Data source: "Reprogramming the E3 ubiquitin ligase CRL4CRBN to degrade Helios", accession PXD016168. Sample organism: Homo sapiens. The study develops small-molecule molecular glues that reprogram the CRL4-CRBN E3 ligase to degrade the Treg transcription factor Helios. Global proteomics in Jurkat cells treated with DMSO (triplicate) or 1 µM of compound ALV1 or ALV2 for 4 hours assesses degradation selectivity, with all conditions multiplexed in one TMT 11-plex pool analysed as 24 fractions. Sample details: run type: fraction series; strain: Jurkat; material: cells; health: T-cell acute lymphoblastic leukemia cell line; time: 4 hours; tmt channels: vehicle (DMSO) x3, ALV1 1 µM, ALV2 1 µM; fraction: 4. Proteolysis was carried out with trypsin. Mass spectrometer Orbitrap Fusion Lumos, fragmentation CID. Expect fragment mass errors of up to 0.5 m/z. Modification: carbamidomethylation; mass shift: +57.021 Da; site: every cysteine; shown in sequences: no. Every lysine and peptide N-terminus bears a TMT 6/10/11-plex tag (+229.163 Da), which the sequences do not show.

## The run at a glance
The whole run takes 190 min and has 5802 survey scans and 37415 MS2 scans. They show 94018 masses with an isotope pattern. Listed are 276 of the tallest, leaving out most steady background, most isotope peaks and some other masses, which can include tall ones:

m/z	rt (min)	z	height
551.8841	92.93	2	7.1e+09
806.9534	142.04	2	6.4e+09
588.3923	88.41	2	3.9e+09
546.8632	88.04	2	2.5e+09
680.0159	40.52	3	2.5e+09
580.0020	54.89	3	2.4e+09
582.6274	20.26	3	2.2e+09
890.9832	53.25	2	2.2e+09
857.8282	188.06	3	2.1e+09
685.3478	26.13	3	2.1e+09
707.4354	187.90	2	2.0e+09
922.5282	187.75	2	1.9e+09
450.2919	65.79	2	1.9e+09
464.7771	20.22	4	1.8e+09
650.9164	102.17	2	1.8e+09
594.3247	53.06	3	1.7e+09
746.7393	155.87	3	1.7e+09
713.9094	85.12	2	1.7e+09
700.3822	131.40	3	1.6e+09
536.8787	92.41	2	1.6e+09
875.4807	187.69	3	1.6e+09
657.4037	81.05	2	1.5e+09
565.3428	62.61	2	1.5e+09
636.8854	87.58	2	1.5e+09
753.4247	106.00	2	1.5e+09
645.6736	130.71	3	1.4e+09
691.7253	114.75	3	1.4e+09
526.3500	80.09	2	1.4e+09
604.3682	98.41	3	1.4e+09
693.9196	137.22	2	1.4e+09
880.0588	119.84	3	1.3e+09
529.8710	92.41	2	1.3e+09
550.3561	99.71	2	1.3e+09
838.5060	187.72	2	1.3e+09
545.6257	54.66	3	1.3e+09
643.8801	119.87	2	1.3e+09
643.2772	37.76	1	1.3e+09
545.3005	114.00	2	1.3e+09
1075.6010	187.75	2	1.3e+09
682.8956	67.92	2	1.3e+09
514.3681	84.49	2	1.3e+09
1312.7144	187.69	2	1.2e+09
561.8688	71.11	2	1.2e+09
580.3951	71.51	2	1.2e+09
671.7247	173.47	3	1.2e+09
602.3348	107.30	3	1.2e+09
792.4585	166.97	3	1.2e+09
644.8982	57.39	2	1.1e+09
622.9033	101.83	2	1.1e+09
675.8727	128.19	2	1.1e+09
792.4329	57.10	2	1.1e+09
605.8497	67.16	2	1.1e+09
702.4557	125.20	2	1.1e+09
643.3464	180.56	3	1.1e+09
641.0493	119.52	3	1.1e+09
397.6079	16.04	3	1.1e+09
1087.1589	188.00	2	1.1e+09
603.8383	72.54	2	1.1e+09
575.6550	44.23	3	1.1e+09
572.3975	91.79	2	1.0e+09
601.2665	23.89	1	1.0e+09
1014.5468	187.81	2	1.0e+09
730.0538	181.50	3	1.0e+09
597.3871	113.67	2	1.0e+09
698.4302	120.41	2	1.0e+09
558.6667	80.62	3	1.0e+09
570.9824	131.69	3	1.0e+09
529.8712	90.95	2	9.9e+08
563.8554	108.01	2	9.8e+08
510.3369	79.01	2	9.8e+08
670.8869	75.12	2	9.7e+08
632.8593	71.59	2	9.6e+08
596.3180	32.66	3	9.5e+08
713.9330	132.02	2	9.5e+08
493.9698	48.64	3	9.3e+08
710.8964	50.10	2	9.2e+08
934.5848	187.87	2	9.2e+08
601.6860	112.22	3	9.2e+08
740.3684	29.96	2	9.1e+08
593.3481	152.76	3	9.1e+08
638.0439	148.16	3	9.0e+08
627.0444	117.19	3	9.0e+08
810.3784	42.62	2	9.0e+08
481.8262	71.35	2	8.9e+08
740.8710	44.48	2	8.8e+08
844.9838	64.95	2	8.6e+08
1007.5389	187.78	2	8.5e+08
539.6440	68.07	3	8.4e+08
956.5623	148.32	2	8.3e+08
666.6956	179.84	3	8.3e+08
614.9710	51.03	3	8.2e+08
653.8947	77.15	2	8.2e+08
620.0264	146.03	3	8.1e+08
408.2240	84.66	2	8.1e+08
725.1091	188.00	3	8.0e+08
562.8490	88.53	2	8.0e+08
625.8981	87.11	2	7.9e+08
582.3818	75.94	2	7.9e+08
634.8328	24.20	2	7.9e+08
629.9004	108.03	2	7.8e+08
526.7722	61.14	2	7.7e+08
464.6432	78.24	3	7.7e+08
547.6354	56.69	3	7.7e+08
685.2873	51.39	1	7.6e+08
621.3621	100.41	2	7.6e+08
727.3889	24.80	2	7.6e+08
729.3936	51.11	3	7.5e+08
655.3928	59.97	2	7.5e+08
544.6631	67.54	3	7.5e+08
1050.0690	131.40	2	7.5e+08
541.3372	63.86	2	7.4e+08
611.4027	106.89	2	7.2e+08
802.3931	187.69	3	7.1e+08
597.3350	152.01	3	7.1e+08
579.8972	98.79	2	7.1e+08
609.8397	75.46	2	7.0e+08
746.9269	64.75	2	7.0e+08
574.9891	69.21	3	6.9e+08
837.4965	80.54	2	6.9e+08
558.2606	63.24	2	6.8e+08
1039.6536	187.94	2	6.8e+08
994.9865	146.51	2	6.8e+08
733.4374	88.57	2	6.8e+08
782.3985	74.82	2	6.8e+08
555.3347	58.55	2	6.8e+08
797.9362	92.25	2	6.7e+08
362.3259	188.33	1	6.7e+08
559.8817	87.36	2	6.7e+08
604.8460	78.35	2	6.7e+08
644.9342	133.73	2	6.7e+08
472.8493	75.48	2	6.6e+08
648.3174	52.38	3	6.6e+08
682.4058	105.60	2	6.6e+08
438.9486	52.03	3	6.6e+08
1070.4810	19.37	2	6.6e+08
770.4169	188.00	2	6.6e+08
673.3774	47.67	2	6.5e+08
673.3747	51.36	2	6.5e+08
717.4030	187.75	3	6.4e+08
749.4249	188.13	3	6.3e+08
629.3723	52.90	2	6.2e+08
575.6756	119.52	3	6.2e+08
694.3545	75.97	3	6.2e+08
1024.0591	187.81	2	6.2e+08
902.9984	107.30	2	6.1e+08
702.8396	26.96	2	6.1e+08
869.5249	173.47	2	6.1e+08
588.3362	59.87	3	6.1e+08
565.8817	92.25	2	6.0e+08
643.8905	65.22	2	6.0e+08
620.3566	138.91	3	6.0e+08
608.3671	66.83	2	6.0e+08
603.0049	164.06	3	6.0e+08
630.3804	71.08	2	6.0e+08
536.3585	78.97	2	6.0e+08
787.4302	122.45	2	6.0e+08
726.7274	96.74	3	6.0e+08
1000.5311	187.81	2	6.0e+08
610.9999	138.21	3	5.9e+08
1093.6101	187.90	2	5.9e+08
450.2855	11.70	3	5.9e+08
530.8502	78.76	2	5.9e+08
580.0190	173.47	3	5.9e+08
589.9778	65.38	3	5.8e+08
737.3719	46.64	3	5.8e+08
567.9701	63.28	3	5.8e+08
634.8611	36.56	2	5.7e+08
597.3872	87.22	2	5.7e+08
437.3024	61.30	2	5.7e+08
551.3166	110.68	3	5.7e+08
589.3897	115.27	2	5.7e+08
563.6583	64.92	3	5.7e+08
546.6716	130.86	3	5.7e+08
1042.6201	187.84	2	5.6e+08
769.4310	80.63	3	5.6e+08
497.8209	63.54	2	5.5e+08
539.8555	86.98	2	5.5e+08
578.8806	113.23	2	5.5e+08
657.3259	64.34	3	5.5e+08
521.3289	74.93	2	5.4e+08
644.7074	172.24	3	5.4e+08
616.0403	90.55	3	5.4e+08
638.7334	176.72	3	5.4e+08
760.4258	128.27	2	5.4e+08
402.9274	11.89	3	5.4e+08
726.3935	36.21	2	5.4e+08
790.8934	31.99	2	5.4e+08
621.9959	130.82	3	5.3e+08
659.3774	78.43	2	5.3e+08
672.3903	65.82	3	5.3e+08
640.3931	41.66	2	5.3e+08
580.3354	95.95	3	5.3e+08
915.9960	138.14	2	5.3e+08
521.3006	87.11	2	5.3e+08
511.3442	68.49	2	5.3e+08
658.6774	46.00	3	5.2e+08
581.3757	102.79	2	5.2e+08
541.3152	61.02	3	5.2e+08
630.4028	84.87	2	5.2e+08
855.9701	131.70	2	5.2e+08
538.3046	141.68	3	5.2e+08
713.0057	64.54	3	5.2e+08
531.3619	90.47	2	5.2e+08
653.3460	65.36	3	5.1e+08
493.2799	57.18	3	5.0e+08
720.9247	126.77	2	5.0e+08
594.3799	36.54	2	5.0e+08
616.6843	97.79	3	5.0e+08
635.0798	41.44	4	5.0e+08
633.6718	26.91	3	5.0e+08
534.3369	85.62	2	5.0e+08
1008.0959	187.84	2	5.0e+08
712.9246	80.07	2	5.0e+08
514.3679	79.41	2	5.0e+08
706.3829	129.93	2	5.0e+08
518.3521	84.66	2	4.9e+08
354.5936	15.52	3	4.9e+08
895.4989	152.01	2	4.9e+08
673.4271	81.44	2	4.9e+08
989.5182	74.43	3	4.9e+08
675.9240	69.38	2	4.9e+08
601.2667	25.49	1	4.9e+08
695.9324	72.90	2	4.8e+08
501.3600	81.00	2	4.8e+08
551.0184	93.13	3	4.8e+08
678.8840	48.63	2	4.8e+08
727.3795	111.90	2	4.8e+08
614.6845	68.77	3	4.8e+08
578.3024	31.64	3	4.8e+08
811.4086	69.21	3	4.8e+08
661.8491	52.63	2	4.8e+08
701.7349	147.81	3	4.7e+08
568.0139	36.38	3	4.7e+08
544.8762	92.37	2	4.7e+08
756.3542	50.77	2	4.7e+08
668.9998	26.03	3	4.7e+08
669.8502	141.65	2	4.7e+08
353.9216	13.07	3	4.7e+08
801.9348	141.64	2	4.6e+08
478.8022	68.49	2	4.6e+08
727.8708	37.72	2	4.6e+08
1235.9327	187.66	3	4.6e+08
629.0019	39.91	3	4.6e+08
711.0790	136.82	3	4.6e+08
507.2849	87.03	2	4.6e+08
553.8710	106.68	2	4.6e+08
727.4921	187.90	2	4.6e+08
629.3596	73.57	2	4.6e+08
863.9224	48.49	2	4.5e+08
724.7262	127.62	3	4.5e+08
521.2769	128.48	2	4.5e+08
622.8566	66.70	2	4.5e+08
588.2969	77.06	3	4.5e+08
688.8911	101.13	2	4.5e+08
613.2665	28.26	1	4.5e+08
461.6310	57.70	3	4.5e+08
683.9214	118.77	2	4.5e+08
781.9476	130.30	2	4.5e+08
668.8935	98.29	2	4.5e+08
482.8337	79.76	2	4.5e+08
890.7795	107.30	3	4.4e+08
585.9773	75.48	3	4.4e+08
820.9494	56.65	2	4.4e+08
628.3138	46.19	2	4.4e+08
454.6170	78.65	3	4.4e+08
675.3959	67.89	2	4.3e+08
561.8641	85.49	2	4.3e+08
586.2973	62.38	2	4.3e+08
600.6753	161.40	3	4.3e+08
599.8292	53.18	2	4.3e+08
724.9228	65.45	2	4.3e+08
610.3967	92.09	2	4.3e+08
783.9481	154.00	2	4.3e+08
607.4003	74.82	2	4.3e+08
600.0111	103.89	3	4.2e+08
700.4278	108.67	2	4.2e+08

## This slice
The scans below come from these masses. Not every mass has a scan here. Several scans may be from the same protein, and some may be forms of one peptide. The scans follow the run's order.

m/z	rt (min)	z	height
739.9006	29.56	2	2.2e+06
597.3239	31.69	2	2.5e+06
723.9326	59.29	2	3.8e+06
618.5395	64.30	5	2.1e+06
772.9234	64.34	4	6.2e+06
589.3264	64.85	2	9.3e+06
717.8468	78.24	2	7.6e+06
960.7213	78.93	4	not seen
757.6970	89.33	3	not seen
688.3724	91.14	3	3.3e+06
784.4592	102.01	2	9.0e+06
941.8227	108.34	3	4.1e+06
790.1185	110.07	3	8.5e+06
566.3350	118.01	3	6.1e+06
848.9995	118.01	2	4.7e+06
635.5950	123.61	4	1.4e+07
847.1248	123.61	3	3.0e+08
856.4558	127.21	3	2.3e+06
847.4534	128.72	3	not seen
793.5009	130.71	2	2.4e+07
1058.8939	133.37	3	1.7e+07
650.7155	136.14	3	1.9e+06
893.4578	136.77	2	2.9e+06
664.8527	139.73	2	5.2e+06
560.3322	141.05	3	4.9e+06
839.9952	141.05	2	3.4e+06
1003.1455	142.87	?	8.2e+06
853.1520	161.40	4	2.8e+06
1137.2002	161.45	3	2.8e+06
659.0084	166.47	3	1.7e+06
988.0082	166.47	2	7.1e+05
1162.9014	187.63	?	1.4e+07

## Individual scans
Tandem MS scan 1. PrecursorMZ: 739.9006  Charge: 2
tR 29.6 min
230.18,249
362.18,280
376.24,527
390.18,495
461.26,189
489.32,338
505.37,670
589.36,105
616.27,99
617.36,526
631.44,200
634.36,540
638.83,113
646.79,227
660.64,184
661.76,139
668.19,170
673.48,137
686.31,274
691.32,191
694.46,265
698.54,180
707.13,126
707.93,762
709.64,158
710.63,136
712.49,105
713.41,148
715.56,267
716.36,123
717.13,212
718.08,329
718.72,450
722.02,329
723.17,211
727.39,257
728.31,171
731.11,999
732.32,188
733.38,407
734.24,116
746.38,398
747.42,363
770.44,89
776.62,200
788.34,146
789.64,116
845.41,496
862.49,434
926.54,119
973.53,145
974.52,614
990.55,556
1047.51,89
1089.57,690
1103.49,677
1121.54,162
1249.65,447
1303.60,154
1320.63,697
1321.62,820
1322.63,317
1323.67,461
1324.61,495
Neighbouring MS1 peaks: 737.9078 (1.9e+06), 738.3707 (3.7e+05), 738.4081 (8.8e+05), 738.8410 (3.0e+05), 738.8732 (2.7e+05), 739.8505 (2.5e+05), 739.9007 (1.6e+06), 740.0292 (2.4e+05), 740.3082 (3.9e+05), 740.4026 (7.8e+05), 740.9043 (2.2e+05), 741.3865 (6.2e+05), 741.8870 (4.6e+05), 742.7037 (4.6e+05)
Marked peaks: 376.24 = y_1 +K | 505.37 = y_2 +E | 634.36 = y_3 +E | 733.38 = y_4 +V | 862.49 = y_5 +E | 990.55 = y_6 +Q | 1089.57 = y_7 +V | 390.18 = b_1 +C | 489.32 = b_2 +V | 617.36 = b_3 +Q | 746.38 = b_4 +E | 845.41 = b_5 +V | 974.52 = b_6 +E | 1103.49 = b_7 +E | 616.27 = y_3-H2O | 973.53 = y_6-NH3 | 362.18 = a_1 | 461.26 = a_2 | 589.36 = a_3 | 731.11 = precursor-H2O++ | 734.24 = y_4 isotope
Proposed sequence: CVQEVEEK
Match probability: 0.99
Other candidates: -

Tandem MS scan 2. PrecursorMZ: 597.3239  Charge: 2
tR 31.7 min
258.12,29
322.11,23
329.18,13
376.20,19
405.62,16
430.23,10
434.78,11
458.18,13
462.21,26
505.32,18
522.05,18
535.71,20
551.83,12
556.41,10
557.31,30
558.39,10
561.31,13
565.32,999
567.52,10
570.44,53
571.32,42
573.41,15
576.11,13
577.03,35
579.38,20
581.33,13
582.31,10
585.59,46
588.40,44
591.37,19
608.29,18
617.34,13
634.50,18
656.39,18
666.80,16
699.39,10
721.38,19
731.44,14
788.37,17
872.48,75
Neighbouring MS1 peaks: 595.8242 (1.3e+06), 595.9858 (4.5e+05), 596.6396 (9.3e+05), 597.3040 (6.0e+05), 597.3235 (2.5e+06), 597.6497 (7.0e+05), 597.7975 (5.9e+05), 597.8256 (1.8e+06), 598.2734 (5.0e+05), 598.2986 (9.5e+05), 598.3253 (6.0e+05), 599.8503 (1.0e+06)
Marked peaks: 322.11 = y_2 +M[Oxidation]R | 872.48 = b_6 | 588.40 = precursor-H2O++
Proposed sequence: AEILSEM[Oxidation]R
Match probability: 0.90
Other candidates: -

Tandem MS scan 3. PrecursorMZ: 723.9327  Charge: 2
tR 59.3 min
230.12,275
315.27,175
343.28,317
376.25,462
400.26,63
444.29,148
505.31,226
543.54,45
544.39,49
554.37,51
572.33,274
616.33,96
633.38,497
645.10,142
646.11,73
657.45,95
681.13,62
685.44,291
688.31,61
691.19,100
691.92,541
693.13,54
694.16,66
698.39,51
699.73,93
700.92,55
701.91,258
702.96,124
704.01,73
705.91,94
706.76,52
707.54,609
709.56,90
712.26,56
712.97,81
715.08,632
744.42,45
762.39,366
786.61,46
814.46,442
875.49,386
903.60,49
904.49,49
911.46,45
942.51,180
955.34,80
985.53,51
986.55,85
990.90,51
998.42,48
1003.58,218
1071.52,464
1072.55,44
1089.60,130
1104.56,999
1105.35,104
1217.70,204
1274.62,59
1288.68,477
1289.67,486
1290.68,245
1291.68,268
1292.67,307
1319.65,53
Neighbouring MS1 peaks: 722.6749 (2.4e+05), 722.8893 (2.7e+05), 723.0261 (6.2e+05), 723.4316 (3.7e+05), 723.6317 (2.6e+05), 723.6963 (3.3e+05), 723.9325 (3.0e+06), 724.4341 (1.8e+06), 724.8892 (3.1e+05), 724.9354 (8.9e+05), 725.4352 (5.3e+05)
Marked peaks: 376.25 = y_1 +K | 505.31 = y_2 +E | 633.38 = y_3 +Q | 762.39 = y_4 +E | 875.49 = y_5 +L | 1003.58 = y_6 +Q | 1104.56 = y_7 +T | 343.28 = b_1 +I | 444.29 = b_2 +T | 572.33 = b_3 +Q | 685.44 = b_4 +L | 814.46 = b_5 +E | 942.51 = b_6 +Q | 1071.52 = b_7 +E | 616.33 = y_3-NH3 | 744.42 = y_4-H2O | 985.53 = y_6-H2O | 986.55 = y_6-NH3 | 554.37 = b_3-H2O | 315.27 = a_1 | 544.39 = a_3 | 657.45 = a_4 | 715.08 = precursor-H2O++ | 1072.55 = b_7 isotope
Proposed sequence: ITQLEQEK
Match probability: 0.99
Other candidates: -

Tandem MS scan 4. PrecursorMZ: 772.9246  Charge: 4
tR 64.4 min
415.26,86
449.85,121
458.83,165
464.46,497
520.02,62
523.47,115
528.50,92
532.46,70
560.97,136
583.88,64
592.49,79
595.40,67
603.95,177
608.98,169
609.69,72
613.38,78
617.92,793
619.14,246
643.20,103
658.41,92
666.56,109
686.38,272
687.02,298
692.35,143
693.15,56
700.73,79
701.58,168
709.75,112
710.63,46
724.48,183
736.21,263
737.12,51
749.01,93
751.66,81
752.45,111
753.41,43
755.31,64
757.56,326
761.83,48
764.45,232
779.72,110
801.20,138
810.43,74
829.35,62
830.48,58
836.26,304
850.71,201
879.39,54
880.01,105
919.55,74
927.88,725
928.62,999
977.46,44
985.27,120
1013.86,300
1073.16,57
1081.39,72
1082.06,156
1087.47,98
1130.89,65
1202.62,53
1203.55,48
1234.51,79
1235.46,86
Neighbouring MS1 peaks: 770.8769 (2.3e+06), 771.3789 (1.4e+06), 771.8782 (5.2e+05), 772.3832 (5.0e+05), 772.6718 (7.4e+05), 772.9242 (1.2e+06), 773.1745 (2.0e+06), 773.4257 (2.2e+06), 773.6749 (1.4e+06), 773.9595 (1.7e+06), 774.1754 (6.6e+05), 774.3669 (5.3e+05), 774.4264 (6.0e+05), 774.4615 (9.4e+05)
Marked peaks: 464.46 = y_4++ | 528.50 = y_5++ +Q | 592.49 = y_6++ +Q | 643.20 = y_7++ +T | 686.38 = y_8++ +S | 736.21 = y_9++ +V | 779.72 = y_10++ +S | 836.26 = y_11++ +I | 880.01 = y_12++ +S | 985.27 = y_14++ +NP | 1013.86 = y_15++ +G | 1087.47 = y_16++ +F | 1130.89 = y_17++ +S | 692.35 = b_4 | 829.35 = b_5 +H | 415.26 = b_5++ | 458.83 = b_6++ +S | 532.46 = b_7++ +F | 560.97 = b_8++ +G | 1234.51 = b_9 +N | 617.92 = b_9++ | 666.56 = b_10++ +P | 709.75 = b_11++ +S | 757.56 = b_12-H2O++ | 927.88 = y_4 or y_13++
Proposed sequence: METTHSFGNPSISVSTQQPPKK
Match probability: 0.99
Other candidates: -

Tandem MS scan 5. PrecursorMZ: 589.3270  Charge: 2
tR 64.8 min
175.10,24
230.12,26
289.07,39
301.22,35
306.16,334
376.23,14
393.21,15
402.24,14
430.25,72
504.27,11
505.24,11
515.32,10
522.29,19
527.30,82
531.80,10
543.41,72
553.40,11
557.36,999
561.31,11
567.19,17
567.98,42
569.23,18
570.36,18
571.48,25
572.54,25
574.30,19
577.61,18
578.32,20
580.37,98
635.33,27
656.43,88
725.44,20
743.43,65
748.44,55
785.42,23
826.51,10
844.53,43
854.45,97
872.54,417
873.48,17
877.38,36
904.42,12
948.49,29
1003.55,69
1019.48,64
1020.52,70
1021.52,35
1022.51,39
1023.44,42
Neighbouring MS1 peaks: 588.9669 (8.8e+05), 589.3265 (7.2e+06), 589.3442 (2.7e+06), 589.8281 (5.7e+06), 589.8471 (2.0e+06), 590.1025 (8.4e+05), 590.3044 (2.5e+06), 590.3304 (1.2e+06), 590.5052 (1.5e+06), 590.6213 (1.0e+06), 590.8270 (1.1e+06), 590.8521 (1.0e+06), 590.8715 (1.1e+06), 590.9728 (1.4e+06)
Marked peaks: 175.10 = y_1 +R | 306.16 = y_2 +M | 635.33 = y_5 +LSE | 748.44 = y_6 +I | 877.38 = y_7 +E | 301.22 = b_1 +A | 430.25 = b_2 +E | 543.41 = b_3 +I | 656.43 = b_4 +L | 743.43 = b_5 +S | 872.54 = b_6 +E | 1003.55 = b_7 +M | 289.07 = y_2-NH3 | 725.44 = b_5-H2O | 854.45 = b_6-H2O | 844.53 = a_6 | 580.37 = precursor-H2O++ | 873.48 = b_6 isotope
Proposed sequence: AEILSEMR
Match probability: 0.99
Other candidates: -

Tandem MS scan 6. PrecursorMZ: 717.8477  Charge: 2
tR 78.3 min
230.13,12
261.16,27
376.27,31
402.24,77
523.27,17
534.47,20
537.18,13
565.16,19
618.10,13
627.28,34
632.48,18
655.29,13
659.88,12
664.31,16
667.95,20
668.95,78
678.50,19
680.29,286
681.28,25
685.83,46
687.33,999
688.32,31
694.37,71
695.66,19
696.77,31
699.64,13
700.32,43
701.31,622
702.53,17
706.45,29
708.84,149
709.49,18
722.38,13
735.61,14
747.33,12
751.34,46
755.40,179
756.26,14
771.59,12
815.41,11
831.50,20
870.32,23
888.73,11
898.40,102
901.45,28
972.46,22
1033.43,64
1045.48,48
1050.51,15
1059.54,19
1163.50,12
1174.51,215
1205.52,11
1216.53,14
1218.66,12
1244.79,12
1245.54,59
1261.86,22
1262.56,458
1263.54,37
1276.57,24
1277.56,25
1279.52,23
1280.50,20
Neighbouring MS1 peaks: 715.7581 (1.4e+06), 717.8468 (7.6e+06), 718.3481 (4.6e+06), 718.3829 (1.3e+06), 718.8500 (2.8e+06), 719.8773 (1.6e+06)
Marked peaks: -
Proposed sequence: unknown

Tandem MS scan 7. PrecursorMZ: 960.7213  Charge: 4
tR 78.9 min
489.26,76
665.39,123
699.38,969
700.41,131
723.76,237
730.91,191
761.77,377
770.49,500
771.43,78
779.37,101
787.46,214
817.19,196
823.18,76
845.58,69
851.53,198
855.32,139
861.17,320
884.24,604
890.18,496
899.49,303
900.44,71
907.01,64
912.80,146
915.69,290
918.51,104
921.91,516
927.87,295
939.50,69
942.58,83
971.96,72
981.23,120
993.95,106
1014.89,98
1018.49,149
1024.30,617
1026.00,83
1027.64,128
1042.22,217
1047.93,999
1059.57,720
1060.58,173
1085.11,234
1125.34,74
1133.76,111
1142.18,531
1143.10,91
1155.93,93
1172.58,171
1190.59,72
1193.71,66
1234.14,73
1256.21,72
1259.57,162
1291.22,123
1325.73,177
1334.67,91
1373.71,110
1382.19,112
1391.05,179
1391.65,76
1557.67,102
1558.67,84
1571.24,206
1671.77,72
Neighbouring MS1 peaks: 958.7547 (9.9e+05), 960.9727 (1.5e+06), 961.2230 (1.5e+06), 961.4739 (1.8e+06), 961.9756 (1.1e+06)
Marked peaks: 489.26 = y_4 | 699.38 = y_6 +PL | 770.49 = y_7 +A | 899.49 = y_8 +E | 1059.57 = y_9 +C | 1172.58 = y_10 +L | 1259.57 = y_11 +S | 1373.71 = y_12 +N | 1557.67 = y_14 +PS | 779.37 = y_14++ | 1671.77 = y_15 +N | 1256.21 = y_22++ | 787.46 = b_12++ | 851.53 = b_13++ +Q | 915.69 = b_14++ +Q | 1085.11 = b_17++ +SHD | 723.76 = b_17+++ | 1142.18 = b_18++ +N | 761.77 = b_18+++ | 1234.14 = b_20++ +PS | 823.18 = b_20+++ | 1291.22 = b_21++ +N | 861.17 = b_21+++ | 1334.67 = b_22++ +S | 890.18 = b_22+++ | 1391.05 = b_23++ +L | 927.87 = b_23+++ | 981.23 = b_24+++ +C | 1024.30 = b_25+++ +E | 1571.24 = b_26++ +A | 1047.93 = b_26+++ | 1193.71 = b_30+++ | 1325.73 = b_22-H2O++ | 1382.19 = b_23-H2O++ | 730.91 = b_11++ or y_13++ | 1027.64 = b_7 or b_16++ | 700.41 = y_6 isotope | 771.43 = y_7 isotope | 900.44 = y_8 isotope | 1060.58 = y_9 isotope | 1558.67 = y_14 isotope
Proposed sequence: RENLSPTSSQMIQQSHDNPSNSLCEAPLNISR
Match probability: 0.99
Other candidates: -

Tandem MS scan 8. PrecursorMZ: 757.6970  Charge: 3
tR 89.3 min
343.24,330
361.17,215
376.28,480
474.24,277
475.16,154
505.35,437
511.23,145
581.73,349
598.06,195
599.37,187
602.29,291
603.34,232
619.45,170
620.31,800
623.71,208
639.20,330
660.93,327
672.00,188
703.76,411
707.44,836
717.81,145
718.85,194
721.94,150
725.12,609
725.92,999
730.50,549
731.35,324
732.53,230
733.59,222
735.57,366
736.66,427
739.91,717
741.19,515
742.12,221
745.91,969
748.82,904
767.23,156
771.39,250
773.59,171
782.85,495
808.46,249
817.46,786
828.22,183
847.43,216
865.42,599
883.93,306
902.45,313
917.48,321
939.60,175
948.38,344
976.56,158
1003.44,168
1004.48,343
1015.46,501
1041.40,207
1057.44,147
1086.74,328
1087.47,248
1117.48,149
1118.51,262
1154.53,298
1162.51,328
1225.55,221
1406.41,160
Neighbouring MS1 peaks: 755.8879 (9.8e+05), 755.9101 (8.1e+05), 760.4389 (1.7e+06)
Marked peaks: 376.28 = y_1 +K | 505.35 = y_2 +E | 620.31 = y_3 +D | 707.44 = y_4 +S | 808.46 = y_5 +T | 865.42 = y_6 +G | 343.24 = b_1 +I | 771.39 = b_5 | 902.45 = b_6 +M | 1015.46 = b_7 +L | 1162.51 = b_8 +M[Oxidation] | 581.73 = b_8++ | 639.20 = b_9++ +D | 703.76 = b_10++ +E | 782.85 = b_12++ +GT | 883.93 = b_14++ +SD | 948.38 = b_15++ +E | 602.29 = y_3-H2O | 847.43 = y_6-H2O | 976.56 = y_7-H2O | 817.46 = b_13-H2O++ | 939.60 = b_15-H2O++
Proposed sequence: IPDSEMLM[Oxidation]DEGTSDEK
Match probability: 0.95
Other candidates: -

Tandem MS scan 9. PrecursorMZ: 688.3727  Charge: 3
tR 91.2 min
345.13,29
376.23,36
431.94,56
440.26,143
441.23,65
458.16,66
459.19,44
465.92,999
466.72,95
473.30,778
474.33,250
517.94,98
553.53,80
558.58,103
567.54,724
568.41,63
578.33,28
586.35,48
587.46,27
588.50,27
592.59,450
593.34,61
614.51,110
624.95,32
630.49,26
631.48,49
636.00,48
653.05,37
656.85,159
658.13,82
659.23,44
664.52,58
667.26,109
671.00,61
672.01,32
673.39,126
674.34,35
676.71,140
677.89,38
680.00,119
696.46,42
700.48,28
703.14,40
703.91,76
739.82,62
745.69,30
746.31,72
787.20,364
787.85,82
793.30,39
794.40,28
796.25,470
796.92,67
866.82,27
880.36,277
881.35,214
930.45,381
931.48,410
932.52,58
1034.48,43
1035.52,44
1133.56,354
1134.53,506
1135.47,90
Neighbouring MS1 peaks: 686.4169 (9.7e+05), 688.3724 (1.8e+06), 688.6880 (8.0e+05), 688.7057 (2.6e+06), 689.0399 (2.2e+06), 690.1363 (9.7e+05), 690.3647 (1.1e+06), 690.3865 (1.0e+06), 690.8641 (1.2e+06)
Marked peaks: 376.23 = y_1 +K | 473.30 = y_2 +P | 586.35 = y_3 +L | 673.39 = y_4 +S | 930.45 = y_6 +PC | 465.92 = y_6++ | 592.59 = y_9++ +PGV | 636.00 = y_10++ +S | 578.33 = b_3 +NSF | 793.30 = b_5 +NT | 880.36 = b_6 +S | 1034.48 = b_8 +PG | 517.94 = b_8++ | 1133.56 = b_9 +V | 567.54 = b_9++ | 796.25 = b_13++ | 474.33 = y_2 isotope
Proposed sequence: NSFNTSPGVPCSLPK
Match probability: 0.99
Other candidates: -

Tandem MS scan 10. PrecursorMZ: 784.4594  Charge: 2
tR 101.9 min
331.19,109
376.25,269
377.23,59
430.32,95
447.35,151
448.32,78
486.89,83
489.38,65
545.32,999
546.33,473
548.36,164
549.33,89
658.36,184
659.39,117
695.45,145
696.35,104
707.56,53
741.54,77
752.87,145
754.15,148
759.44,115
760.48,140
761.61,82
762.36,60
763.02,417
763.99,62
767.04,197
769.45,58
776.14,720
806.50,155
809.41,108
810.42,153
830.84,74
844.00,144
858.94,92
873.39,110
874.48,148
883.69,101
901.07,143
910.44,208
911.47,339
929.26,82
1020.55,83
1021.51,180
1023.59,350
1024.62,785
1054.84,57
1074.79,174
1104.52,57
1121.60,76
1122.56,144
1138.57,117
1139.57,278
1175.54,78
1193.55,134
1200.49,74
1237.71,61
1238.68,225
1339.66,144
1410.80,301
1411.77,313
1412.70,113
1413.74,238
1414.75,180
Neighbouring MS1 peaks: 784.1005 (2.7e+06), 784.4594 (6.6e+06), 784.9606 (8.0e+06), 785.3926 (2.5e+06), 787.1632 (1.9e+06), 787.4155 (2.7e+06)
Marked peaks: 376.25 = y_1 +K | 447.35 = y_2 +A | 548.36 = y_3 +T | 695.45 = y_4 +F | 809.41 = y_5 +N | 910.44 = y_6 +T | 1023.59 = y_7 +I | 1138.57 = y_8 +D | 1237.71 = y_9 +V | 331.19 = b_1 +T | 430.32 = b_2 +V | 545.32 = b_3 +D | 658.36 = b_4 +I | 759.44 = b_5 +T | 873.39 = b_6 +N | 1020.55 = b_7 +F | 741.54 = b_5-H2O | 1104.52 = b_8-NH3 | 1175.54 = b_9-NH3 | 377.23 = y_1 isotope | 546.33 = b_3 isotope
Proposed sequence: TVDITNFTAK
Match probability: 0.99
Other candidates: -

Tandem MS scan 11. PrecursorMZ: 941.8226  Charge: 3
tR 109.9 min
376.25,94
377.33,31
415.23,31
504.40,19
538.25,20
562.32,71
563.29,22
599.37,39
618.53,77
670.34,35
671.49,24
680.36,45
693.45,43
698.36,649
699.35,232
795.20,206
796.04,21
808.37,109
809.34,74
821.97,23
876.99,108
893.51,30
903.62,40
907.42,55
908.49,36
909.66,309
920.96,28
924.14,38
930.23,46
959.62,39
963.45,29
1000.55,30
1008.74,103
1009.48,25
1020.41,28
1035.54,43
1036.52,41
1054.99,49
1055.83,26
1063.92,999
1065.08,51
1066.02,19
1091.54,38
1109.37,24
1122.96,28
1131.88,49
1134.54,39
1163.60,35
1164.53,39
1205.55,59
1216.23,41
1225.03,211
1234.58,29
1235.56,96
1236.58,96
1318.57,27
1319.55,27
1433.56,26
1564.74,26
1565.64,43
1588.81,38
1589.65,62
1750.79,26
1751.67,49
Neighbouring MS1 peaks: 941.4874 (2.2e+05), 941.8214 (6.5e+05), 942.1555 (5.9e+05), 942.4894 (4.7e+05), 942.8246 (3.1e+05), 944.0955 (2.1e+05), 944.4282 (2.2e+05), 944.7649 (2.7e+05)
Marked peaks: 376.25 = y_1 +K | 562.32 = y_2 +W | 693.45 = y_3 +M | 808.37 = y_4 +D | 907.42 = y_5 +V | 1035.54 = y_6 +Q | 1163.60 = y_7 +Q | 1234.58 = y_8 +A | 1588.81 = y_11 +PQE | 1063.92 = y_16++ | 415.23 = b_2 +NA | 599.37 = b_4 +PS | 698.36 = b_5 +V | 1020.41 = b_8 +PPQ | 1134.54 = b_9 +N | 1235.56 = b_10 +T | 618.53 = b_10++ | 1589.65 = b_13 +PQE | 1008.74 = b_17++ | 1225.03 = b_20++ +DMW | 680.36 = b_5-H2O | 821.97 = b_14-H2O++ | 670.34 = a_5 | 795.20 = y_11++ or b_13++ | 377.33 = y_1 isotope | 563.29 = y_2 isotope | 699.35 = b_5 isotope | 908.49 = y_5 isotope
Proposed sequence: NAPSVPPQNTPQEAQQVDMWK
Match probability: 0.99
Other candidates: -

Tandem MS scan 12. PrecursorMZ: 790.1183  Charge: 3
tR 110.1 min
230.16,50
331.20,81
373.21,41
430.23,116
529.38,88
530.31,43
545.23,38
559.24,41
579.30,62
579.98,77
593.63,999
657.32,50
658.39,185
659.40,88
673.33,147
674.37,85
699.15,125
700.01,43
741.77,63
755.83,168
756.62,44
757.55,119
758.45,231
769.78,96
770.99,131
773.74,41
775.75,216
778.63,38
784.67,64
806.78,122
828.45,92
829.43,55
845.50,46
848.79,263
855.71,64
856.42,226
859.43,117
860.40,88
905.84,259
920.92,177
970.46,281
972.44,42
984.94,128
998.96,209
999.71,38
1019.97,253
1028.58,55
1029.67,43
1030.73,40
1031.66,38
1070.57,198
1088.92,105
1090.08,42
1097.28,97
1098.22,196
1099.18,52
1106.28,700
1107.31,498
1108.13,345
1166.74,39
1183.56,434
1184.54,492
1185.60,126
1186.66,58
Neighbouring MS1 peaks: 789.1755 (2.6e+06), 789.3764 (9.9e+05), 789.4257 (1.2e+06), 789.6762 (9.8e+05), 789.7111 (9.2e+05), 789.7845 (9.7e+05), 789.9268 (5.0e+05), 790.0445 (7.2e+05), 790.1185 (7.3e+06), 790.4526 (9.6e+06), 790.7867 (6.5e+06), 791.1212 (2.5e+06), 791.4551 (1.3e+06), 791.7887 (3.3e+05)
Marked peaks: 373.21 = y_3 +PTR | 559.24 = y_4 +W | 673.33 = y_5 +N | 859.43 = y_7 +GE | 972.44 = y_8 +I | 1183.56 = y_10 +PN | 770.99 = y_11++ +K | 806.78 = y_12++ +A | 856.42 = y_13++ +V | 920.92 = y_14++ +E | 970.46 = y_15++ +V | 1019.97 = y_16++ +V | 331.20 = b_1 +T | 430.23 = b_2 +V | 529.38 = b_3 +V | 658.39 = b_4 +E | 757.55 = b_5 +V | 828.45 = b_6 +A | 593.63 = b_7++ +K | 699.15 = b_9++ +PN | 755.83 = b_10++ +I | 848.79 = b_12++ +GE | 905.84 = b_13++ +N | 998.96 = b_14++ +W | 659.40 = b_4 isotope | 674.37 = y_5 isotope | 829.43 = b_6 isotope
Proposed sequence: TVVEVAKPNIGENWPTR
Match probability: 0.99
Other candidates: -

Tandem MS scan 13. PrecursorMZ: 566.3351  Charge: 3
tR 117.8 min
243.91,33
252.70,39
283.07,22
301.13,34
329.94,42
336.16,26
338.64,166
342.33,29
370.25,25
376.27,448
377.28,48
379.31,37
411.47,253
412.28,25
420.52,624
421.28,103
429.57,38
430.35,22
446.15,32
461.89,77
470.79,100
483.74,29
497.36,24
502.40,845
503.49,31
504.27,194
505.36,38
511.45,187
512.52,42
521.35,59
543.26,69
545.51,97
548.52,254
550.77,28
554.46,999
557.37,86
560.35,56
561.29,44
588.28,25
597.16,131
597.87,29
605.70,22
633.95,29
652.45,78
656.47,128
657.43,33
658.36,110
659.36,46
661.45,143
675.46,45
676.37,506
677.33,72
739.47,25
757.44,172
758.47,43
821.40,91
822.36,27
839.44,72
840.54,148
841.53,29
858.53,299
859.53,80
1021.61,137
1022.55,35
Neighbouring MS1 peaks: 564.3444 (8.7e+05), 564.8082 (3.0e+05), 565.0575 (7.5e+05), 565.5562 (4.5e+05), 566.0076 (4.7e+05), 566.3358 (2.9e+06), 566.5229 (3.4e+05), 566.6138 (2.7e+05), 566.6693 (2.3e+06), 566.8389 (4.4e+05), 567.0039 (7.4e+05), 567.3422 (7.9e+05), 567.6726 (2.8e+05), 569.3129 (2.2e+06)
Marked peaks: 376.27 = y_1 +K | 504.27 = y_2 +Q | 252.70 = y_2++ | 676.37 = y_4 +N[Deamidated]G | 338.64 = y_4++ | 839.44 = y_5 +Y | 420.52 = y_5++ | 470.79 = y_6++ +T | 521.35 = y_7++ +T | 656.47 = b_4 | 757.44 = b_5 +T | 379.31 = b_5++ | 858.53 = b_6 +T | 1021.61 = b_7 +Y | 511.45 = b_7++ | 597.16 = b_9++ +N[Deamidated]G | 661.45 = b_10++ +Q | 658.36 = y_4-H2O | 739.47 = b_5-H2O | 840.54 = b_6-H2O | 502.40 = b_7-H2O++ | 377.28 = y_1 isotope | 505.36 = y_2 isotope | 657.43 = b_4 isotope | 677.33 = y_4 isotope | 758.47 = b_5 isotope | 841.53 = b_6-H2O isotope | 859.53 = b_6 isotope | 1022.55 = b_7 isotope
Proposed sequence: ISILTTYN[Deamidated]GQK
Match probability: 0.95
Other candidates: -

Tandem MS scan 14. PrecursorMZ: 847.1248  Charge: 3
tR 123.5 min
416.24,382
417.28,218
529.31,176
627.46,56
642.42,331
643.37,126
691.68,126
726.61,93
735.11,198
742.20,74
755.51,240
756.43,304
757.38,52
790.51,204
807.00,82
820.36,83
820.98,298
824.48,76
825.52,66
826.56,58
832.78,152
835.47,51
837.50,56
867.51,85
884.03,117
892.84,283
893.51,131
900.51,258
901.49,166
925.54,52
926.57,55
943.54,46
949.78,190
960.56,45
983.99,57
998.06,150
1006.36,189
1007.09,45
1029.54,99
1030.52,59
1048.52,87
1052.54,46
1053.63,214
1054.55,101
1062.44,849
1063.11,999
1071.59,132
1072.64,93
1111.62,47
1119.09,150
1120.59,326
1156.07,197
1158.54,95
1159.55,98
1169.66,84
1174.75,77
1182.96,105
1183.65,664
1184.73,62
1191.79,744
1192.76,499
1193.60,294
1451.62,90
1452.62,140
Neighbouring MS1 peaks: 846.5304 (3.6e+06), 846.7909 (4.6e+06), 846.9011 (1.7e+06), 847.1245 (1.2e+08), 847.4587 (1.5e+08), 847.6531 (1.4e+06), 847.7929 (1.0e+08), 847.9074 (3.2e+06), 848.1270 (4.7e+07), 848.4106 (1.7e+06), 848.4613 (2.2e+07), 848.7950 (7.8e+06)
Marked peaks: 417.28 = y_3 +LER | 756.43 = y_6 +PLE | 900.51 = y_8 +GS | 1029.54 = y_9 +E | 1158.54 = y_10 +E | 735.11 = y_13++ +PGR | 949.78 = y_17++ | 1006.36 = y_18++ +L | 416.24 = b_2 +AD | 529.31 = b_3 +L | 642.42 = b_4 +L | 755.51 = b_5 +L | 943.54 = b_7 +ST | 1071.59 = b_8 +Q | 691.68 = b_11++ +PGR | 820.36 = b_13++ +EE | 1119.09 = b_19++ | 824.48 = b_6-H2O | 925.54 = b_7-H2O | 926.57 = b_7-NH3 | 892.84 = y_16++ or b_15++ | 1062.44 = y_19++ or b_18++ | 643.37 = b_4 isotope | 757.38 = y_6 isotope | 901.49 = y_8 isotope | 1030.52 = y_9 isotope | 1072.64 = b_8 isotope
Proposed sequence: ADLLLSTQPGREEGSPLELER
Match probability: 0.99
Other candidates: -

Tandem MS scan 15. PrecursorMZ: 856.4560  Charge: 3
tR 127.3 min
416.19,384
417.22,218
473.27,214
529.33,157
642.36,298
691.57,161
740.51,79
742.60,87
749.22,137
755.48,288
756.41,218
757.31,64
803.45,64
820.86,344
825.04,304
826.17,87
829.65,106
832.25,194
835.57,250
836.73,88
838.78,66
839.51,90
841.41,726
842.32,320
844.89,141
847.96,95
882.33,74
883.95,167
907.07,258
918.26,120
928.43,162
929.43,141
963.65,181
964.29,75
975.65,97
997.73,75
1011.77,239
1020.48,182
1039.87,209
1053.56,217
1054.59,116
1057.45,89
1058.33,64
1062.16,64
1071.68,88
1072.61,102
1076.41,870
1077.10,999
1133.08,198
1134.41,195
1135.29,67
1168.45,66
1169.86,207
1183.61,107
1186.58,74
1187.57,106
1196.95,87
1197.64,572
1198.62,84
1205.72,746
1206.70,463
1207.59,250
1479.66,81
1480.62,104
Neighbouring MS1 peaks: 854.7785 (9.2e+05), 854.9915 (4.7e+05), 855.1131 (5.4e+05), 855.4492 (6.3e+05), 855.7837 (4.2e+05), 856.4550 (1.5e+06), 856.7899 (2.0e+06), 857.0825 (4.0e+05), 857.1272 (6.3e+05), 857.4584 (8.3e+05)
Against scan 14, the neutral mass is about 27.99 Da heavier. The peaks in common include scan 14's b_2, b_3, b_4, b_5, b_8, b_11++ and y_3. Moved by the same mass, divided by the ion's charge: scan 14's b_19++ to 1133.08, y_8 to 928.43, y_9 to 1057.45, y_10 to 1186.58, y_13++ to 749.22.
Marked peaks: 417.22 = y_3 +LER | 928.43 = y_8 | 1057.45 = y_9 +E | 1186.58 = y_10 +E | 749.22 = y_13++ +PGR | 907.07 = y_16++ +STQ | 963.65 = y_17++ +L | 1020.48 = y_18++ +L | 1134.41 = y_20++ +DL | 416.19 = b_2 +AD | 529.33 = b_3 +L | 642.36 = b_4 +L | 755.48 = b_5 +L | 1071.68 = b_8 +STQ | 691.57 = b_11++ +PGR | 820.86 = b_13++ +EE | 1011.77 = b_17++ | 1133.08 = b_19++ +EL | 1196.95 = b_20++ +E | 1168.45 = y_10-H2O | 1479.66 = y_13-NH3 | 1053.56 = b_8-H2O | 1076.41 = y_19++ or b_18++ | 1058.33 = y_9 isotope
Proposed sequence: ADLLLSTQPGREEGS[Formyl]PLELER
Match probability: 0.85
Other candidates: -

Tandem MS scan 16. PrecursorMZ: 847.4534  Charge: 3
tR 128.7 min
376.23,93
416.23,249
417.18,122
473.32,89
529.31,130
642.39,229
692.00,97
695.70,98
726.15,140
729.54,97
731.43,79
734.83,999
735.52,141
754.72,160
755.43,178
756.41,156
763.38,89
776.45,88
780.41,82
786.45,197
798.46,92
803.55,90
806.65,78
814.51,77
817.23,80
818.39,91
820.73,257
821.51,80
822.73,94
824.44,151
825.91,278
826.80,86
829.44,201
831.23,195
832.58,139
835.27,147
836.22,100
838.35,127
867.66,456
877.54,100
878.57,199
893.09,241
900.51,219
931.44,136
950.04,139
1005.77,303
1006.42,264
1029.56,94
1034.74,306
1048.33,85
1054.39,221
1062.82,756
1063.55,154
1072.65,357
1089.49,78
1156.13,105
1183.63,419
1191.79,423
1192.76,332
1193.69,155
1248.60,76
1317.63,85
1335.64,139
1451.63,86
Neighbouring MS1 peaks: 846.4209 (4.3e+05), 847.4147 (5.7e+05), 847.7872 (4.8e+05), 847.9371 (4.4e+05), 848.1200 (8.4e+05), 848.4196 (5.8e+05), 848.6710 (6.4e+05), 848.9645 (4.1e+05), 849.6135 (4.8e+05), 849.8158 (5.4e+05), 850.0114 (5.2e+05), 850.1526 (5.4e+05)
Relative to scan 14, the neutral mass is about 0.99 Da heavier. The peaks in common include that scan's b_4, b_5, b_11++, y_8, y_9, y_13++, y_17++ and y_18++.
Marked peaks: 900.51 = y_8 | 1029.56 = y_9 +E | 734.83 = y_13++ | 950.04 = y_17++ | 1006.42 = y_18++ +L | 1063.55 = y_19++ +L | 416.23 = b_2 +AD | 529.31 = b_3 +L | 642.39 = b_4 +L | 755.43 = b_5 +L | 1072.65 = b_8 +STQ[Deamidated] | 692.00 = b_11++ +PGR | 893.09 = b_15++ | 1183.63 = b_20++ | 824.44 = b_6-H2O | 814.51 = a_6
Proposed sequence: ADLLLSTQ[Deamidated]PGREEGSPLELER
Match probability: 0.95
Other candidates: -

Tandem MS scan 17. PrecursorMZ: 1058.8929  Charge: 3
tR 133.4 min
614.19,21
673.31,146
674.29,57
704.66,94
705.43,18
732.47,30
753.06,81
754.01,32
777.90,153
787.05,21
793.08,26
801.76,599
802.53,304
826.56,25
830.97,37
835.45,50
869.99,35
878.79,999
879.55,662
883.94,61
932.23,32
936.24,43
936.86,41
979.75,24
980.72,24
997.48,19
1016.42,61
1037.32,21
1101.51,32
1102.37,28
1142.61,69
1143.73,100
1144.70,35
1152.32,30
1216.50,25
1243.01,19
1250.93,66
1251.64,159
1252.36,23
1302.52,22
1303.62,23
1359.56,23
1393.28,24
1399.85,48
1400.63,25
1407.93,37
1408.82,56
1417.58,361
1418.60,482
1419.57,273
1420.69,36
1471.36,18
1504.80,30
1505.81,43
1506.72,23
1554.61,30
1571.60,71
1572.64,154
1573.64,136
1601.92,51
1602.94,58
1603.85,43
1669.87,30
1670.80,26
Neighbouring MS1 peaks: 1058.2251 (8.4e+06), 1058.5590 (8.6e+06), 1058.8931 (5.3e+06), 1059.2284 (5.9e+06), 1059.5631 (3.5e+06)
Marked peaks: -
Proposed sequence: no peptide assigned

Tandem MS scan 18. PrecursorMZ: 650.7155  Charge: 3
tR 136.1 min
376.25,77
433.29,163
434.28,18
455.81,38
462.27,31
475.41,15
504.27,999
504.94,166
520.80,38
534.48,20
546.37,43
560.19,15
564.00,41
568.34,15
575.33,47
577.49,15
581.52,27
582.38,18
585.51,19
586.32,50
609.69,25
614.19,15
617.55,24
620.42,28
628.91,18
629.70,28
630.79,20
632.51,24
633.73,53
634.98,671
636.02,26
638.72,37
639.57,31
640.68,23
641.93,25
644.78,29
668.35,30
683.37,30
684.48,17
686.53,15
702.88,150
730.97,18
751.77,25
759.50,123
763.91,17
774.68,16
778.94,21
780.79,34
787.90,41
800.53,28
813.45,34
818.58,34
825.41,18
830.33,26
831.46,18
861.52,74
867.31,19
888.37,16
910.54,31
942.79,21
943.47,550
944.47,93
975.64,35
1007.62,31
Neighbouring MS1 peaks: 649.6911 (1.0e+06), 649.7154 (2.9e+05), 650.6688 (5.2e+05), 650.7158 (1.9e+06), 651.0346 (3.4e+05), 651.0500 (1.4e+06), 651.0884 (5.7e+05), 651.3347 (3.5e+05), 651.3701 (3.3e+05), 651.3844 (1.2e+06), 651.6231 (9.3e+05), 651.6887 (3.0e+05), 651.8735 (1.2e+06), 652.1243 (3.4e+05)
Marked peaks: 376.25 = y_1 +K | 433.29 = y_2 +G | 546.37 = y_3 +L | 910.54 = y_7 | 455.81 = y_7++ | 1007.62 = y_8 +P | 504.27 = y_8++ | 586.32 = b_3 +INE | 830.33 = b_5 +DE | 943.47 = b_6 +I | 520.80 = b_7++ +P | 702.88 = b_11++ | 759.50 = b_12++ +L | 787.90 = b_13++ +G | 434.28 = y_2 isotope | 831.46 = b_5 isotope | 944.47 = b_6 isotope
Proposed sequence: INEDEIPPPVALGK
Match probability: 0.99
Other candidates: -

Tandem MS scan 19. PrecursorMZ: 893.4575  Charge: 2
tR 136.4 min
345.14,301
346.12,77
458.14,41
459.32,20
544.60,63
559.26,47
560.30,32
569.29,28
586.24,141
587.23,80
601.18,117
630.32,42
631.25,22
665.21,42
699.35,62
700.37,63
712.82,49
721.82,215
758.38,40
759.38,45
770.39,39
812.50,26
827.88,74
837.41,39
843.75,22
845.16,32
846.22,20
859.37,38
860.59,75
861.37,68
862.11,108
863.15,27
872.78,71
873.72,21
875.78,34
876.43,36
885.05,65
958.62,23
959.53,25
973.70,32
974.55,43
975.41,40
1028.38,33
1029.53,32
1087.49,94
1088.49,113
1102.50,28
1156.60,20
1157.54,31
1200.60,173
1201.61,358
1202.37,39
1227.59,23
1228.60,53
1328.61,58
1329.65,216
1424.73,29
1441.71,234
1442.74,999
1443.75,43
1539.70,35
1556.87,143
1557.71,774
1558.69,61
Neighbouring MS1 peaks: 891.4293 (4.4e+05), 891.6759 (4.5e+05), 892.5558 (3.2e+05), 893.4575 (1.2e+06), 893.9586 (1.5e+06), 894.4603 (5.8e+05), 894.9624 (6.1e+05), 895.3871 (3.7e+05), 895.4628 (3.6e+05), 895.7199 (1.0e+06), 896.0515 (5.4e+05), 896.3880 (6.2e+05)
Marked peaks: 458.14 = y_4 | 586.24 = y_5 +Q | 699.35 = y_6 +L | 812.50 = y_7 +L | 1156.60 = y_10 +QTD | 1227.59 = y_11 +A | 559.26 = b_3 +DDV | 630.32 = b_4 +A | 758.38 = b_5 +Q | 859.37 = b_6 +T | 974.55 = b_7 +D | 1087.49 = b_8 +L | 1200.60 = b_9 +L | 1328.61 = b_10 +Q | 1556.87 = b_12 +ID | 569.29 = y_5-NH3 | 1539.70 = b_12-NH3 | 345.14 = y_3 or b_1 | 1441.71 = y_13 or b_11 | 631.25 = b_4 isotope
Proposed sequence: DDVAQTDLLQIDPN
Match probability: 0.99
Other candidates: -

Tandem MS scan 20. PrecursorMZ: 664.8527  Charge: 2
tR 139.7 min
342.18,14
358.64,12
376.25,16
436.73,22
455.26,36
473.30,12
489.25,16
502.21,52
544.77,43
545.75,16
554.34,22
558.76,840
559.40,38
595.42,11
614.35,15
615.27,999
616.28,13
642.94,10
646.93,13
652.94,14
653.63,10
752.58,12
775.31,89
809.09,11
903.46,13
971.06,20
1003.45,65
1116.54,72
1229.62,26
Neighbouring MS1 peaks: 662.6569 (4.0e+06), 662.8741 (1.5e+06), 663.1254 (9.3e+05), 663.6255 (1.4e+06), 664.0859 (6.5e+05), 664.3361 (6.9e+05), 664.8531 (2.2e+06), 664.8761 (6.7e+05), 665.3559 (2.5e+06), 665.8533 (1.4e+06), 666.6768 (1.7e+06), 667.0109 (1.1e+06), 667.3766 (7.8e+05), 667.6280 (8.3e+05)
Marked peaks: -
Proposed sequence: none found

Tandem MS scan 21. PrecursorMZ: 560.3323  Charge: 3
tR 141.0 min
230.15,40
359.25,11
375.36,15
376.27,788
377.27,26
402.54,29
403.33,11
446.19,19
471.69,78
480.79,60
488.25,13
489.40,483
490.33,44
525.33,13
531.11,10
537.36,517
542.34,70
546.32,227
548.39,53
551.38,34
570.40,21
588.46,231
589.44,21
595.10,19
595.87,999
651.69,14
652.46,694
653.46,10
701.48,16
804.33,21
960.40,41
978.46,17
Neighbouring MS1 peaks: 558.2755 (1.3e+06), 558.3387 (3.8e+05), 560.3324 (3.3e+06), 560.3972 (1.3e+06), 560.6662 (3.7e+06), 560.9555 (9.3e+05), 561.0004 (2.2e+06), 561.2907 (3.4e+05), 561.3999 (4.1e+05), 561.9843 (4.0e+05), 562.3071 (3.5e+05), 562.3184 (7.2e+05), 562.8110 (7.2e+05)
Marked peaks: 376.27 = y_1 +K | 489.40 = y_2 +L | 588.46 = y_3 +V | 701.48 = y_4 +L | 804.33 = b_5 | 978.46 = b_7 +SS | 546.32 = b_8++ +L | 595.87 = b_9++ +V | 652.46 = b_10++ +L | 570.40 = y_3-H2O | 960.40 = b_7-H2O | 480.79 = b_7-H2O++ | 537.36 = b_8-H2O++ | 377.27 = y_1 isotope | 490.33 = y_2 isotope | 589.44 = y_3 isotope
Proposed sequence: SDVCISSLVLK
Match probability: 0.99
Other candidates: -

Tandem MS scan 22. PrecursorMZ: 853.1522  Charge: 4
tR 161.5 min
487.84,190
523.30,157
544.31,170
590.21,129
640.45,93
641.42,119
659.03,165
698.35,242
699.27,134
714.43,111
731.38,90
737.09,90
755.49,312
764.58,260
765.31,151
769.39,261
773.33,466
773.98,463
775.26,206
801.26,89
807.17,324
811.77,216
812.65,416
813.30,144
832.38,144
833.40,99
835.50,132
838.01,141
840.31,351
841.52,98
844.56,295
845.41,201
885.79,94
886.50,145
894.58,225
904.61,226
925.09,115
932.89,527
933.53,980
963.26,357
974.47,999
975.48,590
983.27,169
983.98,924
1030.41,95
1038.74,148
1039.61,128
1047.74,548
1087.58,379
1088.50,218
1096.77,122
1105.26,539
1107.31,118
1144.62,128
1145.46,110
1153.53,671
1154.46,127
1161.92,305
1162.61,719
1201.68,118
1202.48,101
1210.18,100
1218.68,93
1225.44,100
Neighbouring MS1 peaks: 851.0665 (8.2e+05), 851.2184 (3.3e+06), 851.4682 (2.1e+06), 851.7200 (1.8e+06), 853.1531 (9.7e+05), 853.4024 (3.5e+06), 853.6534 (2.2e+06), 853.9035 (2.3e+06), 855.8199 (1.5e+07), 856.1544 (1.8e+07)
Marked peaks: 590.21 = y_4 | 640.45 = y_10++ | 755.49 = y_12++ +TE | 811.77 = y_13++ +L | 904.61 = y_15++ +NA | 932.89 = y_16++ +G | 1047.74 = y_18++ +QT | 1105.26 = y_19++ +D | 1161.92 = y_20++ +N | 775.26 = y_20+++ | 1218.68 = y_21++ +I | 641.42 = b_3 +FYT | 698.35 = b_4 +G | 974.47 = b_6 +FE | 1087.58 = b_7 +I | 1201.68 = b_8 +N | 894.58 = b_14++ | 699.27 = b_4 isotope | 975.48 = b_6 isotope | 1088.50 = b_7 isotope | 1202.48 = b_8 isotope
Proposed sequence: FYTGFEINDQTGNALTENEMTTIHYDR
Match probability: 0.99
Other candidates: -

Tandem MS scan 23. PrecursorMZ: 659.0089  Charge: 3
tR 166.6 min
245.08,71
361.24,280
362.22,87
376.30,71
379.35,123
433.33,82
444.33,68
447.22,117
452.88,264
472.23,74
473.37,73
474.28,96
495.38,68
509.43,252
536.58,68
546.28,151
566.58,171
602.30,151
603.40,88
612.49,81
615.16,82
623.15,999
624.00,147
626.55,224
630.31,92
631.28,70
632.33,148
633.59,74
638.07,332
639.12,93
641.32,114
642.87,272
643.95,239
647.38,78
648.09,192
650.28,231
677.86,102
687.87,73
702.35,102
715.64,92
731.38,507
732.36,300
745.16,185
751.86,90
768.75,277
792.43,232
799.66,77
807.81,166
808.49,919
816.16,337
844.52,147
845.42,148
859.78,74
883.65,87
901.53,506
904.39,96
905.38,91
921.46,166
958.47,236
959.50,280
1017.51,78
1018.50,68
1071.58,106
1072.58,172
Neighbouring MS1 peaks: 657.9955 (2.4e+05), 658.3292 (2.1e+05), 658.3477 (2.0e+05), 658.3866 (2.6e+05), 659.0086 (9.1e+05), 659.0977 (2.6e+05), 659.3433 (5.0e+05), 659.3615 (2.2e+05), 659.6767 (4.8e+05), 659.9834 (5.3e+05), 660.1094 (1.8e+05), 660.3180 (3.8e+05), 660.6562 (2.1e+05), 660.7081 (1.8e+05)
Marked peaks: 361.24 = y_2 +WR | 474.28 = y_3 +L | 602.30 = y_4 +Q | 731.38 = y_5 +E | 844.52 = y_6 +I | 958.47 = y_7 +N | 1071.58 = y_8 +I | 536.58 = y_8++ | 715.64 = y_11++ +NPM[Oxidation] | 845.42 = y_13++ +CV | 447.22 = b_2 +GC | 546.28 = b_3 +V | 904.39 = b_6 +NPM[Oxidation] | 1017.51 = b_7 +I | 509.43 = b_7++ | 566.58 = b_8++ +N | 623.15 = b_9++ +I | 807.81 = b_12++ +EQL | 632.33 = a_4 | 362.22 = y_2 isotope | 732.36 = y_5 isotope
Proposed sequence: GCVNPM[Oxidation]INIEQLWR
Match probability: 0.99
Other candidates: -

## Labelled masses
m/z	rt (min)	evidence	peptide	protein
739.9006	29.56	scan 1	CVQEVEEK	PDCD7
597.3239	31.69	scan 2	AEILSEM[Oxidation]R	OAS3
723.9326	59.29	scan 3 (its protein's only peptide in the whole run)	ITQLEQEK	SAPCD2 (rests on one peptide)
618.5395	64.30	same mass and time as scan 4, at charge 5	METTHSFGNPSISVSTQQPPKK	LPP
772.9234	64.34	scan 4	METTHSFGNPSISVSTQQPPKK	LPP
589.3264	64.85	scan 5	AEILSEMR	OAS3
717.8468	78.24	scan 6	unlabelled	-
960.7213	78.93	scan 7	RENLSPTSSQMIQQSHDNPSNSLCEAPLNISR	MCPH1
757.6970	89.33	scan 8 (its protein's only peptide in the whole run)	IPDSEMLM[Oxidation]DEGTSDEK	FAM169A (rests on one peptide)
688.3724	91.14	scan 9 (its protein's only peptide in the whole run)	NSFNTSPGVPCSLPK	CCDC14 (rests on one peptide)
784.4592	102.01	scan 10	TVDITNFTAK	MCPH1
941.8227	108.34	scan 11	NAPSVPPQNTPQEAQQVDMWK	CSTF3
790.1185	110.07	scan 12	TVVEVAKPNIGENWPTR	AQR
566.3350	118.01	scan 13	ISILTTYN[Deamidated]GQK	AQR
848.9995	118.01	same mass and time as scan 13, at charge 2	ISILTTYN[Deamidated]GQK	AQR
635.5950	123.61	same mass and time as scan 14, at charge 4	ADLLLSTQPGREEGSPLELER	SLC3A2
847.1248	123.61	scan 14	ADLLLSTQPGREEGSPLELER	SLC3A2
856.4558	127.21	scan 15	ADLLLSTQPGREEGS[Formyl]PLELER	SLC3A2
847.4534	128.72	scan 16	ADLLLSTQ[Deamidated]PGREEGSPLELER	SLC3A2
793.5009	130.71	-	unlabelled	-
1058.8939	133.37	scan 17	unlabelled	-
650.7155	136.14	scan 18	INEDEIPPPVALGK	CC2D1B
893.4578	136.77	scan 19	DDVAQTDLLQIDPN	SLC3A2
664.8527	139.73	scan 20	unlabelled	-
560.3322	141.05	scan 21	SDVCISSLVLK	MCPH1
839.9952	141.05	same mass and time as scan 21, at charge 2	SDVCISSLVLK	MCPH1
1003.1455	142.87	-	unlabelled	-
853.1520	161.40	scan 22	FYTGFEINDQTGNALTENEMTTIHYDR	AQR
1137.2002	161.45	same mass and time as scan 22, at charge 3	FYTGFEINDQTGNALTENEMTTIHYDR	AQR
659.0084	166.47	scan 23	GCVNPM[Oxidation]INIEQLWR	CSTF3
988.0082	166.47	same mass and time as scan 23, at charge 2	GCVNPM[Oxidation]INIEQLWR	CSTF3
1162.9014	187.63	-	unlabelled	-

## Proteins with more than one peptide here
- Scans 7, 10 and 21: 3 peptides of Microcephalin (MCPH1, Q8NEM0). These scans cover residues 187-218, 260-270 and 470-479 of its 835 residues.
- Scans 11 and 23: 2 peptides of Cleavage stimulation factor subunit 3 (CSTF3, Q12996). These scans cover residues 175-188 and 233-253 of its 717 residues.
- Scans 12, 13 and 22: 3 peptides of RNA helicase aquarius (AQR, O60306). These scans cover residues 307-333, 518-534 and 1224-1234 of its 1485 residues.
- Scans 14, 15, 16 and 19: 2 peptides of Amino acid transporter heavy chain SLC3A2 (SLC3A2, P08195). These scans cover residues 270-283 and 593-613 of its 630 residues.